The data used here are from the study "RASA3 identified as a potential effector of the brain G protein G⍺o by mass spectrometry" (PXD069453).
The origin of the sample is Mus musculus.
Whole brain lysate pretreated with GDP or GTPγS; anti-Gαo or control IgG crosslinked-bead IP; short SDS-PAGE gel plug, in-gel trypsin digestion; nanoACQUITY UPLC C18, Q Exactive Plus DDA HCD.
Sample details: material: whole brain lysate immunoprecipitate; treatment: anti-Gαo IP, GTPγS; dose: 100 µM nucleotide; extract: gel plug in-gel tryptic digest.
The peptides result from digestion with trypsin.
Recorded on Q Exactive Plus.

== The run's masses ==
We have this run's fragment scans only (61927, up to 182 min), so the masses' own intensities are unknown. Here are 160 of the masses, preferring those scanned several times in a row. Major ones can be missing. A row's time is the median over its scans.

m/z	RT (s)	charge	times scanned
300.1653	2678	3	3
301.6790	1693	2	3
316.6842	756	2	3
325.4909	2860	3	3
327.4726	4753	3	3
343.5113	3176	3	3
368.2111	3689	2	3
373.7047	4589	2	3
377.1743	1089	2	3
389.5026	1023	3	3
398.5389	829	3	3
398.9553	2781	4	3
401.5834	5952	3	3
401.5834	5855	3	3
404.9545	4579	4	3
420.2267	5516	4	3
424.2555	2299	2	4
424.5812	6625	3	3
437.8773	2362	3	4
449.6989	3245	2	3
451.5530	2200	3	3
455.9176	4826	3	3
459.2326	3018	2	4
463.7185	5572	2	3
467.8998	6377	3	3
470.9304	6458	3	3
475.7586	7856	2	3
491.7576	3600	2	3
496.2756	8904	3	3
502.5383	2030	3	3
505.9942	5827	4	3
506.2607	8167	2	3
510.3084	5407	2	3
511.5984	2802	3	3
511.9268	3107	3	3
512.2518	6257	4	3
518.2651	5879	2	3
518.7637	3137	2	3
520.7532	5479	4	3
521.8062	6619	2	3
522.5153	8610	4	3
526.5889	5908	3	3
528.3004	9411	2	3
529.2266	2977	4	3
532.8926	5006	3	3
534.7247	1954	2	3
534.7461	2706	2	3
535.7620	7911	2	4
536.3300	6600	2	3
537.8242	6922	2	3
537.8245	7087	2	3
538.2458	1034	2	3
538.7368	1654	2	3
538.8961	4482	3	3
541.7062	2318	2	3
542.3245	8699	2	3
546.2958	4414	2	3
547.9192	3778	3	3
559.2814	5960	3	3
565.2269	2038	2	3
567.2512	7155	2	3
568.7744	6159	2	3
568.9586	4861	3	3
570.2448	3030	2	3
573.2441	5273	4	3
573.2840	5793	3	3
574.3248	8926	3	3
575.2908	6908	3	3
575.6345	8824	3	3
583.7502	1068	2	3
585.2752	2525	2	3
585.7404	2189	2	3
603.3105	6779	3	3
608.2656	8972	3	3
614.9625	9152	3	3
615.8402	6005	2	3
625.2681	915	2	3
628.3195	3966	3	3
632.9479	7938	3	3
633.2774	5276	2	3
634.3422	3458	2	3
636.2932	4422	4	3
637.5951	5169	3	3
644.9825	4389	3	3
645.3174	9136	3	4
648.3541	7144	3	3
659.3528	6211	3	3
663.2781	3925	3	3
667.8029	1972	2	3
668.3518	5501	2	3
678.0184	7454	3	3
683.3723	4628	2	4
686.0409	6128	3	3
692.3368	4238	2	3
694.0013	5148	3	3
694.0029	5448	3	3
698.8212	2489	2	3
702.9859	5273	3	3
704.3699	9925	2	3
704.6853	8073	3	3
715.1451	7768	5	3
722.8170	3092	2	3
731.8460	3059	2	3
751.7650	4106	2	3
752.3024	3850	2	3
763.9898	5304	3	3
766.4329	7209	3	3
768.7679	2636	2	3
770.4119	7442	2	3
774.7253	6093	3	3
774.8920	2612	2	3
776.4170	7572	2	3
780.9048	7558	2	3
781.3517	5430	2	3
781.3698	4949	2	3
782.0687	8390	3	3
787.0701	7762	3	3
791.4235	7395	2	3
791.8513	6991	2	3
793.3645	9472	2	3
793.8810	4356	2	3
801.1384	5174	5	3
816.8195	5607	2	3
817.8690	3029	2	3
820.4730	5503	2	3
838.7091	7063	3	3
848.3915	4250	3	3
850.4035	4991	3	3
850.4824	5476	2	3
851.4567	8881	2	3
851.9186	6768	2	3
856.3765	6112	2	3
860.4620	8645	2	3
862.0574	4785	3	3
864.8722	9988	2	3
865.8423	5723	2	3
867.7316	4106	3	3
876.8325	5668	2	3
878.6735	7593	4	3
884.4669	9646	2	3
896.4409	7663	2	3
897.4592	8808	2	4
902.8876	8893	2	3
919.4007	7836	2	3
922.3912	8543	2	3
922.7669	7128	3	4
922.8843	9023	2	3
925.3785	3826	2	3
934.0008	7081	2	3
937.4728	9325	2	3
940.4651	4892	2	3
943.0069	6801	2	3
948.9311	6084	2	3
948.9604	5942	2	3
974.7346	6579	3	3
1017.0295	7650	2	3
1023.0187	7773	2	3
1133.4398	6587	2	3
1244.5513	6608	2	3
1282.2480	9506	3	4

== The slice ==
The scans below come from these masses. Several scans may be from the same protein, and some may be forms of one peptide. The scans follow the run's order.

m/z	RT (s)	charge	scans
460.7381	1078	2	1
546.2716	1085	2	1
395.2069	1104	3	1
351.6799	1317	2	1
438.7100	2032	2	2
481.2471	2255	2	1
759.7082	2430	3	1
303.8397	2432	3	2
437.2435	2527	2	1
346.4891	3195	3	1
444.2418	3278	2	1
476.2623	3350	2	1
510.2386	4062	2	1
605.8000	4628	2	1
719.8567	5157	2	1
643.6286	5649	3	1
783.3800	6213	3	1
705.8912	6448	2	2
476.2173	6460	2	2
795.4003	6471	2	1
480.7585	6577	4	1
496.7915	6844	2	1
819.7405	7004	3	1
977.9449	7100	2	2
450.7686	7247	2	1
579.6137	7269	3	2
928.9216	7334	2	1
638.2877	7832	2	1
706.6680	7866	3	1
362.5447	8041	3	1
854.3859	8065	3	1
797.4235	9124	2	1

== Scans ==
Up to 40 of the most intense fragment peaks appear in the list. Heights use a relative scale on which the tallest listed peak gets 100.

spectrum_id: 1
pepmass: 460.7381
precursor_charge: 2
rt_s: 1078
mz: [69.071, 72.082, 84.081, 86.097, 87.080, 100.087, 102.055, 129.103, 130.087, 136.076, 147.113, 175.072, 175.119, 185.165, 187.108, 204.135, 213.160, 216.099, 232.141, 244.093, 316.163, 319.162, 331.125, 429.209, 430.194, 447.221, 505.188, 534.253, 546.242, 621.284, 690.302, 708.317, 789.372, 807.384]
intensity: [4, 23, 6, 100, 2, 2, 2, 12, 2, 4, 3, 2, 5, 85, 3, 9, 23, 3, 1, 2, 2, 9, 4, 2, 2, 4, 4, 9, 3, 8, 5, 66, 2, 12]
Peptide call: IVSSSQDGK (confidence 99%)
Peak identities: imm. V = 72.082; imm. K-17 = 84.081; imm. L/I = 86.097; y1-18 = 129.103; y1-17 = 130.087; y1 = 147.113; internal SS = 175.072; a2 = 185.165; y2-17 = 187.108; y2 = 204.135; b2 = 213.160; internal SQ = 216.099; internal QD = 244.093; y3 = 319.162; internal SQD = 331.125; y4-18 = 429.209; y4-17 = 430.194; y4 = 447.221; y5 = 534.253; y6 = 621.284; y7-18 = 690.302; y7 = 708.317; y8-18 = 789.372; y8 = 807.384

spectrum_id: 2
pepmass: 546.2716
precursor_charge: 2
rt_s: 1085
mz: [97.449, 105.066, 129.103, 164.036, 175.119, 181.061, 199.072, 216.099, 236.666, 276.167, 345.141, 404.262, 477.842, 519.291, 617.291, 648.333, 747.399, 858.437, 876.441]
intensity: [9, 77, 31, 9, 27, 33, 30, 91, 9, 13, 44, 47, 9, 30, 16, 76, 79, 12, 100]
Peptide call: SQEVEDKTR (confidence 99%)
Peak identities: y1 = 175.119; b2-17 = 199.072; b2 = 216.099; y2 = 276.167; b3 = 345.141; y3 = 404.262; y4 = 519.291; y5 = 648.333; y6 = 747.399; y7-18 = 858.437; y7 = 876.441

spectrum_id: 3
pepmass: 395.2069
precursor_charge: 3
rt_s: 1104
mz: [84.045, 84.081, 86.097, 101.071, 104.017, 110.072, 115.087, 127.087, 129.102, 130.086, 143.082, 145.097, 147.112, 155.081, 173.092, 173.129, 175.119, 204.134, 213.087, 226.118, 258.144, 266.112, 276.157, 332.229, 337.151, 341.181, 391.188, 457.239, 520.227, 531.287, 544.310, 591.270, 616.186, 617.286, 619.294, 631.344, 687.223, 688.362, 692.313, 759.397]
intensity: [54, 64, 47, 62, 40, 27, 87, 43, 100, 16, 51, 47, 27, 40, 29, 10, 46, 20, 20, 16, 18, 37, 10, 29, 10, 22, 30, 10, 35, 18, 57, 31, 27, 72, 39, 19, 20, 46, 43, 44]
Peptide call: AAQGPAGSPDKGK (confidence 99%)
Peak identities: imm. Q-17 = 84.045; imm. K-17 = 84.081; imm. Q = 101.071; a2 = 115.087; y1-18 = 129.102; y1-17 = 130.086; b2 = 143.082; y1 = 147.112; y2 = 204.134; internal GPA = 226.118; y3 = 332.229; internal PDK = 341.181; y10^2 = 457.239; y5 = 544.310; y6 = 631.344; y7 = 688.362; y8 = 759.397

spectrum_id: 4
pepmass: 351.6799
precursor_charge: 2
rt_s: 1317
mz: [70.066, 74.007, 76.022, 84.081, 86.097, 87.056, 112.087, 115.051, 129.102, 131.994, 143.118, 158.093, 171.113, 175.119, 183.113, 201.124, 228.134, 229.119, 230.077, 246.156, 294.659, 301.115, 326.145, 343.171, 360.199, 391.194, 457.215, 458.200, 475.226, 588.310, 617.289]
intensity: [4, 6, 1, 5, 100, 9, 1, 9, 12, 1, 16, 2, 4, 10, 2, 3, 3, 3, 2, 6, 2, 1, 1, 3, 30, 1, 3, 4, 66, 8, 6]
Peptide call: GGLDNAR (confidence 99%)
Peak identities: imm. L/I = 86.097; a2 = 87.056; imm. R-17 = 112.087; b2 = 115.051; internal GL-28 = 143.118; y1-17 = 158.093; internal GL = 171.113; y1 = 175.119; internal LD-28 = 201.124; b3 = 228.134; internal LD = 229.119; internal DN = 230.077; y2 = 246.156; y5^2 = 294.659; internal DNA = 301.115; y3 = 360.199; y4-18 = 457.215; y4-17 = 458.200; y4 = 475.226; y5 = 588.310

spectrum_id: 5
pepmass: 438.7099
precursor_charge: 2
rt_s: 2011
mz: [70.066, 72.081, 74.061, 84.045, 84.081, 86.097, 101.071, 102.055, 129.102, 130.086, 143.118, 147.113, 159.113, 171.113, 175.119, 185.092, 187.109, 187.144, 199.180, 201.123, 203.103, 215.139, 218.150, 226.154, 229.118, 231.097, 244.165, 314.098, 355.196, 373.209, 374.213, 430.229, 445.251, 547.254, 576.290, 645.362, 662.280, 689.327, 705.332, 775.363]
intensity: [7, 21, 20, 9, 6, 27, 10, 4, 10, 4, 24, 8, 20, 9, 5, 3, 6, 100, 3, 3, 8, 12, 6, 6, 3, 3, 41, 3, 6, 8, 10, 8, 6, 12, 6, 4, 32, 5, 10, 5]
Peptide call: TLDC(pam)EPK (confidence 90%)
Peak identities: imm. P = 70.066; a1 = 74.061; imm. E-18 = 84.045; imm. K-17 = 84.081; imm. L/I = 86.097; imm. E = 102.055; y1-18 = 129.102; y1-17 = 130.086; y1 = 147.113; a2 = 187.144; internal LD-28 = 201.123; b2 = 215.139; y2-18 = 226.154; internal LD = 229.118; y2 = 244.165; y3-18 = 355.196; y3 = 373.209; y4 = 547.254; y5 = 662.280; y6 = 775.363

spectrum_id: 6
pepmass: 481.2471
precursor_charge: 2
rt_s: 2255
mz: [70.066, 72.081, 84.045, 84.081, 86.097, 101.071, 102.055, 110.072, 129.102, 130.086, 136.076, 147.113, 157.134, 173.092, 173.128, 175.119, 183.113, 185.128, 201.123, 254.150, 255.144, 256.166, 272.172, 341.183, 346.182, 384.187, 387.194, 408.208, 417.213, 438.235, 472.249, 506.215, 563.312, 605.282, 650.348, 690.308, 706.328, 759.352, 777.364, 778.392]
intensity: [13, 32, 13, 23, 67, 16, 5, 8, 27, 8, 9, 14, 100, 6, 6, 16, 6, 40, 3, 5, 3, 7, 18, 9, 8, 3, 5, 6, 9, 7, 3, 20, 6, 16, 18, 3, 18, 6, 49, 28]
Peptide call: AIATVC(cam)GNR (confidence 99%)
Peak identities: imm. V = 72.081; imm. L/I = 86.097; a2 = 157.134; internal AT = 173.092; internal TV-28 = 173.128; y1 = 175.119; internal TV-18 = 183.113; b2 = 185.128; internal TV = 201.123; b3 = 256.166; y3 = 346.182; y4 = 506.215; y5 = 605.282; y6 = 706.328; y7-18 = 759.352; y7 = 777.364

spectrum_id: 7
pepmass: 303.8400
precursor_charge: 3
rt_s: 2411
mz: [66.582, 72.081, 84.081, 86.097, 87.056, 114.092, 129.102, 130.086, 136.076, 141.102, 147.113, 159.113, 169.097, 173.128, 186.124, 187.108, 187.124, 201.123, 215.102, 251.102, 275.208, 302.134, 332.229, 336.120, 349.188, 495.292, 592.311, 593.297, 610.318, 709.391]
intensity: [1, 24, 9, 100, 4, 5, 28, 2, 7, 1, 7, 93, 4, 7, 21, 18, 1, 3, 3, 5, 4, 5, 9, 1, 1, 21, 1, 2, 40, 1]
Peptide call: LSVDYGKK (confidence 99%)
Peak identities: imm. V = 72.081; imm. K-17 = 84.081; imm. L/I = 86.097; y1-18 = 129.102; y1-17 = 130.086; imm. Y = 136.076; y1 = 147.113; internal SV-28 = 159.113; internal SV-18 = 169.097; a2 = 173.128; internal GK = 186.124; internal SV = 187.108; internal GK+i = 187.124; b2 = 201.123; internal VD = 215.102; y2 = 275.208; internal SVD = 302.134; y3 = 332.229; internal DYG = 336.120; internal YGK = 349.188; y4 = 495.292; y5-18 = 592.311; y5-17 = 593.297; y5 = 610.318; y6 = 709.391

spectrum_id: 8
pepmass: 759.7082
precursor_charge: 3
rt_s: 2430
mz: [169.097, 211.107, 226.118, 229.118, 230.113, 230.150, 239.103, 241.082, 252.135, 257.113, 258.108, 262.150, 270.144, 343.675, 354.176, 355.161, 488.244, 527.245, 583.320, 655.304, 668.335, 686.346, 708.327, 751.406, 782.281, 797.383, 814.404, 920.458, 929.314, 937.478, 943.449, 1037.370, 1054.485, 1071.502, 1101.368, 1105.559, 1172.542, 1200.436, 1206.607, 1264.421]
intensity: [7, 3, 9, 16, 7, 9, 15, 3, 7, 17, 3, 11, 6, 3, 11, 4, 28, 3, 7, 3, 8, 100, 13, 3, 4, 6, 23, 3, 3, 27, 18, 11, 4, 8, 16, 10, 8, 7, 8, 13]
Peptide call: TKPQQPAGEPATQEQPTPESR (confidence 99%)
Peak identities: internal PA = 169.097; internal PQ = 226.118; internal TQ = 230.113; b2 = 230.150; internal PAT-18 = 252.135; internal QE = 258.108; y2 = 262.150; internal PAT = 270.144; y6^2 = 343.675; internal PQQ = 354.176; internal EQP = 355.161; y4 = 488.244; y9-18^2 = 527.245; b5 = 583.320; internal PATQEQ = 655.304; y6-18 = 668.335; y6 = 686.346; b7 = 751.406; y7-17 = 797.383; y7 = 814.404; b9 = 937.478; y8 = 943.449; y9-17 = 1054.485; y9 = 1071.502; b11 = 1105.559; y10 = 1172.542; b12 = 1206.607

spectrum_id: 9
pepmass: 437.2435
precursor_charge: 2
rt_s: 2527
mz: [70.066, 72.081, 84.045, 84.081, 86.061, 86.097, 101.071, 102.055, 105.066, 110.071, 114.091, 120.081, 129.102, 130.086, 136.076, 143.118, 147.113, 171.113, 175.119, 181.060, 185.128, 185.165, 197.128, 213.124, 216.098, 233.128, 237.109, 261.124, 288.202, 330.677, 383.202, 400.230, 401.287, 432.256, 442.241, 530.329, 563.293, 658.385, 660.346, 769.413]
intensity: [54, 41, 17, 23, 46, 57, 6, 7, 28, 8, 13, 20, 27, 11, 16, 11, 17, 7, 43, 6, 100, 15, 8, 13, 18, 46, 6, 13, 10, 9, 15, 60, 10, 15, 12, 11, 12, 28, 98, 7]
Peptide call: SQQEILR (confidence 80%)
Peak identities: imm. E-18 = 84.045; imm. L/I = 86.097; imm. Q = 101.071; imm. E = 102.055; y1 = 175.119; b2 = 216.098; y2 = 288.202; y3 = 401.287; y4 = 530.329; y5 = 658.385; y6-17 = 769.413

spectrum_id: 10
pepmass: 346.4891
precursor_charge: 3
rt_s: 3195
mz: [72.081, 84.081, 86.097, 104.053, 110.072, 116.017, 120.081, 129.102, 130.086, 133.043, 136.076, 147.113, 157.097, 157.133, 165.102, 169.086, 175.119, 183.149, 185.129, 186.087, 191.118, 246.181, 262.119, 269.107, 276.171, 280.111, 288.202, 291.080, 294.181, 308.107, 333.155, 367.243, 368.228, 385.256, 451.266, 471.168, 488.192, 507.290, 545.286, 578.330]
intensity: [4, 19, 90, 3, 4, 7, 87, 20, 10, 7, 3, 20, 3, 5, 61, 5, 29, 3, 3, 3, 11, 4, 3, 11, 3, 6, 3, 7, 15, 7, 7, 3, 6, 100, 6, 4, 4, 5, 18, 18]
Peptide call: MHSDC(cam)IFK (confidence 75%)
Peak identities: imm. K-17 = 84.081; imm. L/I = 86.097; imm. M = 104.053; imm. H = 110.072; imm. F = 120.081; y1-18 = 129.102; y1-17 = 130.086; imm. C(cam) = 133.043; y1 = 147.113; b2 = 269.107; y2-18 = 276.171; y2 = 294.181; y5-17^2 = 333.155; b4 = 471.168

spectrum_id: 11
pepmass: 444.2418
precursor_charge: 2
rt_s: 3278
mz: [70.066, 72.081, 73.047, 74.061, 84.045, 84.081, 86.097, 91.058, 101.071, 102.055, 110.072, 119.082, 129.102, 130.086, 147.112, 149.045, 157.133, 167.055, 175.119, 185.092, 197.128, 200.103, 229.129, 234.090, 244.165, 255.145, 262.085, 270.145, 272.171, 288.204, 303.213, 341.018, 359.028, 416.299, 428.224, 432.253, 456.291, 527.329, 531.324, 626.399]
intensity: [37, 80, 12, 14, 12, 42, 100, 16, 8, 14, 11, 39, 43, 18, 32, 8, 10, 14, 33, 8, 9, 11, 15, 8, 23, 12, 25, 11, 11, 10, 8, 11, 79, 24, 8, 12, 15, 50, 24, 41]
Peptide call: TC(cam)VAAIPR (confidence 99%)
Peak identities: imm. P = 70.066; imm. V = 72.081; a1 = 74.061; imm. L/I = 86.097; y1 = 175.119; a2 = 234.090; y2-17 = 255.145; b2 = 262.085; y2 = 272.171; y4 = 456.291; y5 = 527.329; y6 = 626.399

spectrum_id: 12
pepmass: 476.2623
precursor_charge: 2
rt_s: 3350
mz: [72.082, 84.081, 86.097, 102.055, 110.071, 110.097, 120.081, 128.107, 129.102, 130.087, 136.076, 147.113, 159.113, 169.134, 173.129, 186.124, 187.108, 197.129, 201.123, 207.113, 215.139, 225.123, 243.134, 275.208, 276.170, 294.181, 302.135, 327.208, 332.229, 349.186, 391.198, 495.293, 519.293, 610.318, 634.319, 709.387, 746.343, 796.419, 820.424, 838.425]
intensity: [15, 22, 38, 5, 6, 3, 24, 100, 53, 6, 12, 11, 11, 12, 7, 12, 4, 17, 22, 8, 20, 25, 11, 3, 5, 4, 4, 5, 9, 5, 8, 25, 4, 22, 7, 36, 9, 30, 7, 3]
Against scan 7, the neutral mass is about 42.01 Da heavier. Shared peaks include that scan's y1, y2, y3, y4, y5 and y6. Shifted by that mass: that scan's b2 to 243.134.
Peptide call: (ac)-LSVDYGKK (confidence 85%)
Peak identities: imm. V = 72.082; imm. K-17 = 84.081; imm. L/I = 86.097; a1 = 128.107; y1-18 = 129.102; y1-17 = 130.087; imm. Y = 136.076; y1 = 147.113; internal SV-28 = 159.113; internal GK = 186.124; internal SV = 187.108; a2 = 215.139; b2-18 = 225.123; b2 = 243.134; y2 = 275.208; internal SVD = 302.135; y3 = 332.229; internal YGK = 349.186; y4 = 495.293; y5 = 610.318; y6 = 709.387; y7 = 796.419

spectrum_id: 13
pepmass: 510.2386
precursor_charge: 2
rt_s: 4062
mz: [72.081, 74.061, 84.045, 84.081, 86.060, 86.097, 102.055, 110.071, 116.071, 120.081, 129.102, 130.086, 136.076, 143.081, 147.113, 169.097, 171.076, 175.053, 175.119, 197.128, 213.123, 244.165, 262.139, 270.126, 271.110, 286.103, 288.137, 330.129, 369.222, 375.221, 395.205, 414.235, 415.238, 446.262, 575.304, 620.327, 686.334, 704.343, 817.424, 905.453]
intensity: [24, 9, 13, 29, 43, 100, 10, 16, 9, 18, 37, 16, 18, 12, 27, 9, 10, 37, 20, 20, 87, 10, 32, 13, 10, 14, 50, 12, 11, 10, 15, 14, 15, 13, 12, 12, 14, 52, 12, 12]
Peptide call: (ac)-C(cam)IEEAIDK (confidence 90%)
Peak identities: imm. E-18 = 84.045; imm. K-17 = 84.081; imm. L/I = 86.097; imm. E = 102.055; y1-18 = 129.102; y1-17 = 130.086; y1 = 147.113; a1 = 175.053; y2 = 262.139; a2 = 288.137; internal EEA = 330.129; y3 = 375.221; y4 = 446.262; y5 = 575.304; y6-18 = 686.334; y6 = 704.343; y7 = 817.424

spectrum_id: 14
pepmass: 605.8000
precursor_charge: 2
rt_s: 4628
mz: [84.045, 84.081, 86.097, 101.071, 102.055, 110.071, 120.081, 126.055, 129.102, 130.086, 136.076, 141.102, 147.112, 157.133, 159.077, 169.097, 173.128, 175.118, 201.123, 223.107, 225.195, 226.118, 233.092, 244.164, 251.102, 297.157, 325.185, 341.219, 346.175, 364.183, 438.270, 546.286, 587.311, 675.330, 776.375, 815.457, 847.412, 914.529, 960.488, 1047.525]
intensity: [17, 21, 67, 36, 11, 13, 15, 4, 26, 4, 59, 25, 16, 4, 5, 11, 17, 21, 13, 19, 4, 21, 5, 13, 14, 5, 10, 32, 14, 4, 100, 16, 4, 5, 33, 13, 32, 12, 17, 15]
Peptide call: YSLATEEIER (confidence 99%)
Peak identities: imm. E-18 = 84.045; imm. L/I = 86.097; imm. E = 102.055; imm. Y = 136.076; internal SL-28 = 173.128; y1 = 175.118; internal SL = 201.123; a2 = 223.107; b2-18 = 233.092; b2 = 251.102; b3-18 = 346.175; b3 = 364.183; y4 = 546.286; y5 = 675.330; y6 = 776.375; y7 = 847.412; y8 = 960.488; y9 = 1047.525

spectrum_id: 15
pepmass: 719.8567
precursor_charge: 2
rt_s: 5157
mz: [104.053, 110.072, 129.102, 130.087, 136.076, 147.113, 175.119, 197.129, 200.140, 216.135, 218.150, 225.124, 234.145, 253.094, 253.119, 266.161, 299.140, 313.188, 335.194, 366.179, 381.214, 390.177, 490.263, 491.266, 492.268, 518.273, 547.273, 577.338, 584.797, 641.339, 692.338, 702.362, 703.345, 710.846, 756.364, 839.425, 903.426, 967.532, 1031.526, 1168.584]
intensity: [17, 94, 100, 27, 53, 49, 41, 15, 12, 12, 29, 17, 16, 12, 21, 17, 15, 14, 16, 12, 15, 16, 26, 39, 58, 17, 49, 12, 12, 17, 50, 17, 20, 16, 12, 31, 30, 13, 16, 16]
Peptide call: (ac)-LDHKFDLM(ox)YAK (confidence 70%)
Peak identities: imm. M = 104.053; imm. H = 110.072; y1-18 = 129.102; y1-17 = 130.087; imm. Y = 136.076; y1 = 147.113; y2-18 = 200.140; y2 = 218.150; internal DH = 253.094; b2-18 = 253.119; internal HK = 266.161; y3 = 381.214; b3-18 = 390.177; b4-18 = 518.273; y5-64 = 577.338; y9^2 = 584.797; y5 = 641.339; parent-18^2 = 710.846; y6 = 756.364; y7 = 903.426; y8-64 = 967.532; y8 = 1031.526; y9 = 1168.584

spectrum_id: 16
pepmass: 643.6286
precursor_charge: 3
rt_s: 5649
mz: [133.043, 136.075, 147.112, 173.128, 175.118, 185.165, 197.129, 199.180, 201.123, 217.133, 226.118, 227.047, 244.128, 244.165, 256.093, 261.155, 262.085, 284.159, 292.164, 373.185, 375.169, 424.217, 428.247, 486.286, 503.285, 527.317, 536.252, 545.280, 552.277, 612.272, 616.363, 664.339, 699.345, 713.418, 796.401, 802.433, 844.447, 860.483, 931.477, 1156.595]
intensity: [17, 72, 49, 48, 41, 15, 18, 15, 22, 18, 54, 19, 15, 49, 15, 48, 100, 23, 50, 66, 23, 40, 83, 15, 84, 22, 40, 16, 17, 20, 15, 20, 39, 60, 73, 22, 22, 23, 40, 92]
Peptide call: TC(cam)LLNETGDEPFQYKN (confidence 90%)
Peak identities: imm. C(cam) = 133.043; imm. Y = 136.075; y2-17 = 244.128; y2 = 261.155; b2 = 262.085; internal PFQ = 373.185; b3 = 375.169; y3 = 424.217; internal PFQY = 536.252; y4 = 552.277; y5 = 699.345; y6 = 796.401

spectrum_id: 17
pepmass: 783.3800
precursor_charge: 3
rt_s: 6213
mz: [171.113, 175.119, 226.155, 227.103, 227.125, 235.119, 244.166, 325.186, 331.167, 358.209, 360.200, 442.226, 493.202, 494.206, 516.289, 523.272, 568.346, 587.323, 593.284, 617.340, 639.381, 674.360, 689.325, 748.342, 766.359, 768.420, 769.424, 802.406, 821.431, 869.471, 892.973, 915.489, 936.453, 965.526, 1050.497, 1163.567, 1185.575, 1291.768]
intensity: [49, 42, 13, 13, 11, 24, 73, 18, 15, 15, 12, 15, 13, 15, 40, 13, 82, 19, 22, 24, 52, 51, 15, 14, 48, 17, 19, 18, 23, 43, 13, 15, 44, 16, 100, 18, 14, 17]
Peptide call: (ac)-RLTGFHETSNINDFSAGVANR (confidence 70%)
Peak identities: internal VA = 171.113; y1 = 175.119; b4-17^2 = 227.125; y3 = 360.200; b7^2 = 442.226; y5 = 516.289; y6 = 587.323; b10^2 = 593.284; b5 = 617.340; y7 = 674.360; y8 = 821.431; y9 = 936.453; y10 = 1050.497; y11 = 1163.567; b10 = 1185.575

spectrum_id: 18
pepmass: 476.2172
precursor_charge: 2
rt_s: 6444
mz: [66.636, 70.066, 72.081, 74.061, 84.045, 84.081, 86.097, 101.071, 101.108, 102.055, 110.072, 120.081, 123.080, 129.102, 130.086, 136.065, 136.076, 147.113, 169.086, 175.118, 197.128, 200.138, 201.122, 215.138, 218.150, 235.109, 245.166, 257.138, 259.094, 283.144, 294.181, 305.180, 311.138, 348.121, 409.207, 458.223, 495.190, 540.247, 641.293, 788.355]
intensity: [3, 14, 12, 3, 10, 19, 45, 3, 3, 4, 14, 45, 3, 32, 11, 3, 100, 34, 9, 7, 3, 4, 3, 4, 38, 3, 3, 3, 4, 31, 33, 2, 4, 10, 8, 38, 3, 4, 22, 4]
Peptide call: YFTMDFK (confidence 99%)
Peak identities: imm. T = 74.061; imm. K-17 = 84.081; imm. K = 101.108; imm. F = 120.081; y1-18 = 129.102; y1-17 = 130.086; imm. Y = 136.076; y1 = 147.113; a2 = 283.144; y2 = 294.181; b2 = 311.138; internal TMD = 348.121; y3 = 409.207; internal FTMD = 495.190; y4 = 540.247; y5 = 641.293; y6 = 788.355

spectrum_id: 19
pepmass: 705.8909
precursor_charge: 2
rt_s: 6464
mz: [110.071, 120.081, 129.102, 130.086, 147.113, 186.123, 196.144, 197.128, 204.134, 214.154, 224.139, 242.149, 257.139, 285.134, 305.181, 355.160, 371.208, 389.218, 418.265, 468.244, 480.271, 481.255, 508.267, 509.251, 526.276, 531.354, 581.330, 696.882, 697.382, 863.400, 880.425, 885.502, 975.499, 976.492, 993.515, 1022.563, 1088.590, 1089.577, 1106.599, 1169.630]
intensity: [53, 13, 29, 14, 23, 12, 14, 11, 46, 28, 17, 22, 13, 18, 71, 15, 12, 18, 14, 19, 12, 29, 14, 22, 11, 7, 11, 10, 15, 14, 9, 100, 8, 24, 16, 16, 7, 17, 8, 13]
Peptide call: QLFHPEQLITGK (confidence 99%)
Peak identities: imm. H = 110.071; imm. F = 120.081; y1-18 = 129.102; y1-17 = 130.086; y1 = 147.113; y2-18 = 186.123; y2 = 204.134; a2 = 214.154; b2-18 = 224.139; b2 = 242.149; internal FH-28 = 257.139; internal FH = 285.134; y3 = 305.181; internal PEQ = 355.160; b3-18 = 371.208; b3 = 389.218; y4 = 418.265; internal PEQL = 468.244; b4-18 = 508.267; b4-17 = 509.251; b4 = 526.276; y5 = 531.354; internal PEQLI = 581.330; parent-18^2 = 696.882; parent-17^2 = 697.382; b7-17 = 863.400; b7 = 880.425; y8 = 885.502; b8-18 = 975.499; b8-17 = 976.492; b8 = 993.515; y9 = 1022.563; b9-18 = 1088.590; b9-17 = 1089.577; b9 = 1106.599; y10 = 1169.630

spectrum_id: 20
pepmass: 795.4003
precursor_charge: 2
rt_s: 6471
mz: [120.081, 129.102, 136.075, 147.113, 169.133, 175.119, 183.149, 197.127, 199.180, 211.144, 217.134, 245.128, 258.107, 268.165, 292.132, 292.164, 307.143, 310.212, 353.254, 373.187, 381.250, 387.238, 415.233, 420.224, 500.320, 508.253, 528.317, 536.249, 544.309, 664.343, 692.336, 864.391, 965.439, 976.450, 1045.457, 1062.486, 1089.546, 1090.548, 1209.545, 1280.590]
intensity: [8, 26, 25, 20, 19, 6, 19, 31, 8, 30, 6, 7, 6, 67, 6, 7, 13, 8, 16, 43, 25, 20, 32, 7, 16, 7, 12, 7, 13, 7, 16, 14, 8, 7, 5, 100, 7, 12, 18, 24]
Peptide call: IPVAFPTGDANSLC(cam)K (confidence 99%)
Peak identities: imm. F = 120.081; y1-18 = 129.102; y1 = 147.113; internal PV-28 = 169.133; a2 = 183.149; internal PV = 197.127; b2 = 211.144; internal FP-28 = 217.134; internal FP = 245.128; internal PVA = 268.165; y2 = 307.143; b3 = 310.212; a4 = 353.254; b4 = 381.250; internal PVAF = 415.233; y3 = 420.224; a5 = 500.320; b5 = 528.317; y6 = 692.336; y8 = 864.391; y9 = 965.439; y10-17 = 1045.457; y10 = 1062.486; y11 = 1209.545; y12 = 1280.590

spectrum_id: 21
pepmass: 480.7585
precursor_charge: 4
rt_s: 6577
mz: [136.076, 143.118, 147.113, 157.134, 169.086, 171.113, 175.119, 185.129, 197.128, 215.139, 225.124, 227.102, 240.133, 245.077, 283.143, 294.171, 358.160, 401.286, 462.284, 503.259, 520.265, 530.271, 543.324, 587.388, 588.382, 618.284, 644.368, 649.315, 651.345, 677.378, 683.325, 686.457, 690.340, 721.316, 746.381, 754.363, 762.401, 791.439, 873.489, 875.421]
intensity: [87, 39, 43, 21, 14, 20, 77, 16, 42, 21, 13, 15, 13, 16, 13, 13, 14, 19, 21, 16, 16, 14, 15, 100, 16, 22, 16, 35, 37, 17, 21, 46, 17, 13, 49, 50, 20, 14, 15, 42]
Peptide call: YKDEILVALEKDEQAR (confidence 99%)
Peak identities: imm. Y = 136.076; y1 = 175.119; internal DEI = 358.160; y4 = 503.259; y9^2 = 530.271; y5 = 618.284; b5 = 649.315; y6 = 746.381; b6 = 762.401; y7 = 875.421

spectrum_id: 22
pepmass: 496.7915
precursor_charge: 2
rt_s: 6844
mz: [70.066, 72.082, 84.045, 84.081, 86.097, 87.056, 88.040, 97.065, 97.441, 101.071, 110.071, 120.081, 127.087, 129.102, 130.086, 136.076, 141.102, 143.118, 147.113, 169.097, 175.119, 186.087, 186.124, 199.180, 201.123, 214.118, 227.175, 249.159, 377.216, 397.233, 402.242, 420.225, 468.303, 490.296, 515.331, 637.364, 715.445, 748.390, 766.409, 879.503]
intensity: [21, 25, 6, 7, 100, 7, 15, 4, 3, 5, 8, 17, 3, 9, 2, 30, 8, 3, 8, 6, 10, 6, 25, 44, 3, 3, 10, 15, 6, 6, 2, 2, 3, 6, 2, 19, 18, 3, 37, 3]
Peptide call: LIEFLTTR (confidence 99%)
Peak identities: imm. E-18 = 84.045; imm. L/I = 86.097; imm. F = 120.081; y1 = 175.119; a2 = 199.180; b2 = 227.175; y3 = 377.216; y4 = 490.296; y5 = 637.364; y6-18 = 748.390; y6 = 766.409; y7 = 879.503

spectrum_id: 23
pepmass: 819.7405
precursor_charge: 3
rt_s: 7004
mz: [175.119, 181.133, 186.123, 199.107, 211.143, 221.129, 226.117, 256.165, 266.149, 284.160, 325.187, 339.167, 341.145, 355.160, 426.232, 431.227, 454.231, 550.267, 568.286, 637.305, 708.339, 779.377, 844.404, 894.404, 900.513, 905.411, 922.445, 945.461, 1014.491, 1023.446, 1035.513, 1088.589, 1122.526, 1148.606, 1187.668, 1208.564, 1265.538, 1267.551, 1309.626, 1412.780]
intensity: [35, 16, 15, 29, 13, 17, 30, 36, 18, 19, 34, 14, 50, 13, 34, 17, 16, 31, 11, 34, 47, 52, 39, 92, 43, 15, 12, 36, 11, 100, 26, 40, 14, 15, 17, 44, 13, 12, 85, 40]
Peptide call: (ac)-QLFHPEQLITGKEDAANNYAR (confidence 80%)
Peak identities: y1 = 175.119; internal GK = 186.123; a2 = 256.165; b2-18 = 266.149; b2 = 284.160; internal PEQ = 355.160; b3 = 431.227; b4 = 568.286; y5 = 637.305; y6 = 708.339; y7 = 779.377; y8 = 894.404; b7-17 = 905.411; b7 = 922.445; y17^2 = 945.461; y9 = 1023.446; b9 = 1148.606; y11 = 1208.564

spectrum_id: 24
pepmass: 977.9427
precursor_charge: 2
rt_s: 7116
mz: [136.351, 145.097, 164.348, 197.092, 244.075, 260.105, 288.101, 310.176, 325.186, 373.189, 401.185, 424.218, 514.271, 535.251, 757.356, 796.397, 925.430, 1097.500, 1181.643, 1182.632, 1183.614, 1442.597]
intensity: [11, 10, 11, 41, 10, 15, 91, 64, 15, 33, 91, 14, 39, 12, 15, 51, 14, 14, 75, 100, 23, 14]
Against scan 16, the neutral mass is about 26.01 Da heavier. Recurring here: scan 16's y3 and y6. Shifted by that mass: that scan's b3 to 401.185.
Peptide call: (+26)-TC(cam)LLNETGDEPFQYKN (confidence 90%)
Peak identities: a2 = 260.105; b2 = 288.101; a3 = 373.189; b3 = 401.185; y3 = 424.218; b4 = 514.271; y4-17 = 535.251; b6 = 757.356; y6 = 796.397; y7 = 925.430; y9 = 1097.500

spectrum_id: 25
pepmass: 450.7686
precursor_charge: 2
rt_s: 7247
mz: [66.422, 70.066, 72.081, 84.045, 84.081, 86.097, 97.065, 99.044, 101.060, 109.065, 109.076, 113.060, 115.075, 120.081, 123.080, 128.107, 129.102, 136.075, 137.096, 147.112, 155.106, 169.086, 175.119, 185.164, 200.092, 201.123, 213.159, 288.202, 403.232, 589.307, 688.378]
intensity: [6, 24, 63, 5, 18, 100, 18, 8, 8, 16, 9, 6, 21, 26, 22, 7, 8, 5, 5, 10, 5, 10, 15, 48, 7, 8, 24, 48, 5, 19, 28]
Peptide call: VLVWDLR (confidence 99%)
Peak identities: imm. V = 72.081; imm. L/I = 86.097; y1 = 175.119; a2 = 185.164; b2 = 213.159; y2 = 288.202; y3 = 403.232; y4 = 589.307; y5 = 688.378

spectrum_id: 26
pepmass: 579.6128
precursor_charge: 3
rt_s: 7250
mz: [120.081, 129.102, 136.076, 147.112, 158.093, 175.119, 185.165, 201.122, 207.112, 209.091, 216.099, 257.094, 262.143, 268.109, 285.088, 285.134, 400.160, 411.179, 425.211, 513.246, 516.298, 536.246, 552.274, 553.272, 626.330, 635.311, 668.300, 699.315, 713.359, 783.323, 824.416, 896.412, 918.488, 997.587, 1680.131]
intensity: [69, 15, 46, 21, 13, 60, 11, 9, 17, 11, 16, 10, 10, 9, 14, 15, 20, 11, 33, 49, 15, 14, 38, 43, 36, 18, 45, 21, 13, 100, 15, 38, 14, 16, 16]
Peptide call: FHDLLSQLDDQYSR (confidence 99%)
Peak identities: imm. F = 120.081; imm. Y = 136.076; y1-17 = 158.093; y1 = 175.119; internal LS = 201.122; internal SQ = 216.099; b2 = 285.134; b3 = 400.160; y3 = 425.211; b4 = 513.246; y4-17 = 536.246; y4 = 553.272; b5 = 626.330; y5 = 668.300; b6 = 713.359; y6 = 783.323; y7 = 896.412

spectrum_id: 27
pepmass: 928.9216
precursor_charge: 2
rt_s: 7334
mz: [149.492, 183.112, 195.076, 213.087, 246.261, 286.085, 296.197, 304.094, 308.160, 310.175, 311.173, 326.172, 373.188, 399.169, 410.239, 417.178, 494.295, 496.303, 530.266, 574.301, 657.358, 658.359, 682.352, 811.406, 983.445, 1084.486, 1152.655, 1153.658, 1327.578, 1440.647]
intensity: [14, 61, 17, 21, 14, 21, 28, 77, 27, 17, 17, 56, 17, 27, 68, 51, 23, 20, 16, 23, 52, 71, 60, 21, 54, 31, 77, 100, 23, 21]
Peptide call: (ac)-TC(cam)LLNETGDEPFQYK (confidence 90%)
Peak identities: b2-18 = 286.085; b2 = 304.094; y2 = 310.175; internal PFQ = 373.188; b3-18 = 399.169; b3 = 417.178; b4 = 530.266; y5 = 682.352; y6 = 811.406; y8 = 983.445; y9 = 1084.486; y11 = 1327.578; y12 = 1440.647

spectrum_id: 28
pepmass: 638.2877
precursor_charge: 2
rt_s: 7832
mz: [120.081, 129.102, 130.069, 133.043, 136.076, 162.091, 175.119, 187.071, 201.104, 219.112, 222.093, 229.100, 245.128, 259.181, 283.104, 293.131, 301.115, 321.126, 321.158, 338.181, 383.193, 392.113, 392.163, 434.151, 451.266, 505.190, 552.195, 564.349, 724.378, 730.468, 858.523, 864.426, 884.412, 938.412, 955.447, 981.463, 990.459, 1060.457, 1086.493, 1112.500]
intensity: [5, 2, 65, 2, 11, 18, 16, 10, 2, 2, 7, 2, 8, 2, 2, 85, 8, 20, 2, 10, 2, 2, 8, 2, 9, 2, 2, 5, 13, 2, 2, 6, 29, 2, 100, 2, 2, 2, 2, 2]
Peptide call: (+26)-YMAC(cam)C(cam)LLYR (confidence 85%)
Peak identities: imm. C(cam) = 133.043; imm. Y = 136.076; a1 = 162.091; y1 = 175.119; a2 = 293.131; b2 = 321.126; y2-17 = 321.158; y2 = 338.181; b3 = 392.163; internal C(cam)C(cam)L = 434.151; y3 = 451.266; internal AC(cam)C(cam)L = 505.190; b4 = 552.195; y4 = 564.349; y5 = 724.378; y6 = 884.412; y7 = 955.447; y8 = 1086.493

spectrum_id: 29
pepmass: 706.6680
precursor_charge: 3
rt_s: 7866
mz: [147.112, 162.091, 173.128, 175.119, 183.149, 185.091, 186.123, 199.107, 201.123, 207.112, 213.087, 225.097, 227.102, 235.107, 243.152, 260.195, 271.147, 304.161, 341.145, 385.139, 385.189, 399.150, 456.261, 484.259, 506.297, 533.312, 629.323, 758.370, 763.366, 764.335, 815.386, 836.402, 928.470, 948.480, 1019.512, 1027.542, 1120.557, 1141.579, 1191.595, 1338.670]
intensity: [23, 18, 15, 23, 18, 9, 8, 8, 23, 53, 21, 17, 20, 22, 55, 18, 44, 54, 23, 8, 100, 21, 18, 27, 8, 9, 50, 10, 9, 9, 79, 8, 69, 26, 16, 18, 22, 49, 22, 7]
Peptide call: FSPDGEFFATAGKDDC(cam)LLK (confidence 99%)
Peak identities: y1 = 147.112; a2 = 207.112; b2 = 235.107; y2 = 260.195; a3 = 304.161; internal PDGE = 399.150; y4 = 533.312; y6 = 763.366; y15^2 = 836.402; y8 = 948.480; y9 = 1019.512; y10 = 1120.557; y11 = 1191.595; y12 = 1338.670

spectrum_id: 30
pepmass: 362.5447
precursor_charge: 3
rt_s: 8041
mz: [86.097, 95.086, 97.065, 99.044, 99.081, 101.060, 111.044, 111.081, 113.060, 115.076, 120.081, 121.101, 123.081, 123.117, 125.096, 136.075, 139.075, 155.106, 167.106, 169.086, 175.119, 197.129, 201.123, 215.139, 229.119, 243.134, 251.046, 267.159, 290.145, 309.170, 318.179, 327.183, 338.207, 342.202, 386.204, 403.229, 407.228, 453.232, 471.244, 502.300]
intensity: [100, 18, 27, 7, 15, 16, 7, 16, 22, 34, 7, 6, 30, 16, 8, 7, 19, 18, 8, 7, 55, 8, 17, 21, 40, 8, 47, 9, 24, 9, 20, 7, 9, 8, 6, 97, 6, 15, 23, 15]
Peptide call: EIIDLVLDR (confidence 99%)
Peak identities: imm. L/I = 86.097; y1 = 175.119; internal ID-28 = 201.123; a2 = 215.139; internal ID = 229.119; b2 = 243.134; y2 = 290.145; b3-18 = 338.207; internal IID = 342.202; y3-17 = 386.204; y3 = 403.229; b4-18 = 453.232; b4 = 471.244; y4 = 502.300

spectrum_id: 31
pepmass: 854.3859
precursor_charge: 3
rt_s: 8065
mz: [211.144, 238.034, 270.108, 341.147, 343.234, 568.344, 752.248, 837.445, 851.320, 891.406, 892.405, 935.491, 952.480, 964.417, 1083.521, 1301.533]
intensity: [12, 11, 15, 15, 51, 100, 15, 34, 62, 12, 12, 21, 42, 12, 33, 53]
Peptide call: DPC(cam)SYEVLQASDIMDGPDPGAPVK (confidence 90%)
Peak identities: internal DGP = 270.108; internal DPGA = 341.147; y3 = 343.234; y6 = 568.344; b6 = 752.248; y9 = 837.445; b7 = 851.320; y10 = 952.480; b8 = 964.417; y11 = 1083.521

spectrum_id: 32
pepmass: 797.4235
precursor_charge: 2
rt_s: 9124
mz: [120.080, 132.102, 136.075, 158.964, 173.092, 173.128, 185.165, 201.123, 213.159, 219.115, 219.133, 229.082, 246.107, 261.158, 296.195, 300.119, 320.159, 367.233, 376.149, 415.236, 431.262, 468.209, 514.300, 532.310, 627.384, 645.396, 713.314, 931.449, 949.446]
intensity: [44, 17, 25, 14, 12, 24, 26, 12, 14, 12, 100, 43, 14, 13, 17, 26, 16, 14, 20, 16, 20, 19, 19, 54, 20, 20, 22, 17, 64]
Peptide call: VLTAFLPDSSVSGTSL (confidence 90%)
Peak identities: imm. F = 120.080; y1 = 132.102; internal TA = 173.092; a2 = 185.165; y2-18 = 201.123; b2 = 213.159; y2 = 219.133; internal SGT = 246.107; internal FL = 261.158; b3-18 = 296.195; internal PDS = 300.119; internal TAF = 320.159; b4-18 = 367.233; b5-18 = 514.300; b5 = 532.310; b6-18 = 627.384; b6 = 645.396; y10 = 949.446

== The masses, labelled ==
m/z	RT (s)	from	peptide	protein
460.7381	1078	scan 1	IVSSSQDGK	Gnb5
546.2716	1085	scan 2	SQEVEDKTR	Kif5c
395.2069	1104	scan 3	AAQGPAGSPDKGK	Srcin1
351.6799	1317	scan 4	GGLDNAR	Glul
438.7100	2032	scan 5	TLDC(pam)EPK	Glul
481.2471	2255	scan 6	AIATVC(cam)GNR	Fry
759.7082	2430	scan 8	TKPQQPAGEPATQEQPTPESR	Rph3a
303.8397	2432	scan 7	LSVDYGKK	Tuba1a (or a close relative)
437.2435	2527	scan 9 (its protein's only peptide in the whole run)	SQQEILR (uncertain)	Lman1, if the peptide is right (rests on one peptide)
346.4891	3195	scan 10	MHSDC(cam)IFK (uncertain)	Adcyap1r1, if the peptide is right
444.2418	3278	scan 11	TC(cam)VAAIPR	Fry
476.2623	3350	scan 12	(ac)-LSVDYGKK	Tuba1a (or a close relative)
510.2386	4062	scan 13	(ac)-C(cam)IEEAIDK	Glul
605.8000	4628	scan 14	YSLATEEIER	Tbc1d9b
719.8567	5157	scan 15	(ac)-LDHKFDLM(ox)YAK (uncertain)	Tuba1a (or a close relative), if the peptide is right
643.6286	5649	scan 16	TC(cam)LLNETGDEPFQYKN	Glul
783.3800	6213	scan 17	(ac)-RLTGFHETSNINDFSAGVANR (uncertain)	Glul, if the peptide is right
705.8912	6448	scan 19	QLFHPEQLITGK	Tuba1a (or a close relative)
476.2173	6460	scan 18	YFTMDFK	Adcyap1r1
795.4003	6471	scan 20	IPVAFPTGDANSLC(cam)K	Dmxl1
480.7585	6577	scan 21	YKDEILVALEKDEQAR	Plxna1
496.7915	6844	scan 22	LIEFLTTR	Fry
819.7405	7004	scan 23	(ac)-QLFHPEQLITGKEDAANNYAR (uncertain)	Tuba1a (or a close relative), if the peptide is right
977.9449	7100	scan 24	(+26)-TC(cam)LLNETGDEPFQYKN	Glul
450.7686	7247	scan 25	VLVWDLR	Bub3
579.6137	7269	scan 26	FHDLLSQLDDQYSR	Stat1
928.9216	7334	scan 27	(ac)-TC(cam)LLNETGDEPFQYK	Glul
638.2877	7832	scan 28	(+26)-YMAC(cam)C(cam)LLYR	Tuba1a (or a close relative)
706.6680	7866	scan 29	FSPDGEFFATAGKDDC(cam)LLK	Dmxl1
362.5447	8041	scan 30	EIIDLVLDR	Tuba1a (or a close relative)
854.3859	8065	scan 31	DPC(cam)SYEVLQASDIMDGPDPGAPVK	Phactr1
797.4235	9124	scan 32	VLTAFLPDSSVSGTSL	Fry

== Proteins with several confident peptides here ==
- Scans 4, 5, 13, 16, 24 and 27: 5 peptides of Glutamine synthetase (Glul, P15105). These scans cover residues 46-52, 269-276, 292-298 and 358-373 of its 373 residues. Scan 17 may belong here too.
- Scans 6, 11, 22 and 32: 4 peptides of Protein furry homolog (Fry, E9Q8I9). These scans cover residues 607-614, 1241-1249, 1795-1802 and 3005-3020 of its 3020 residues.
- Scans 7, 12, 19, 28 and 30: 4 peptides of Tubulin alpha-1A chain (Tuba1a, P68369). These scans cover residues 85-96, 113-121, 157-164 and 312-320 of its 451 residues. Each could also come from a close relative. Scans 15 and 23 may belong here too.
- Scans 20 and 29: 2 peptides of DmX-like protein 1 (Dmxl1, Q6PNC0). These scans cover residues 174-192 and 528-542 of its 3013 residues.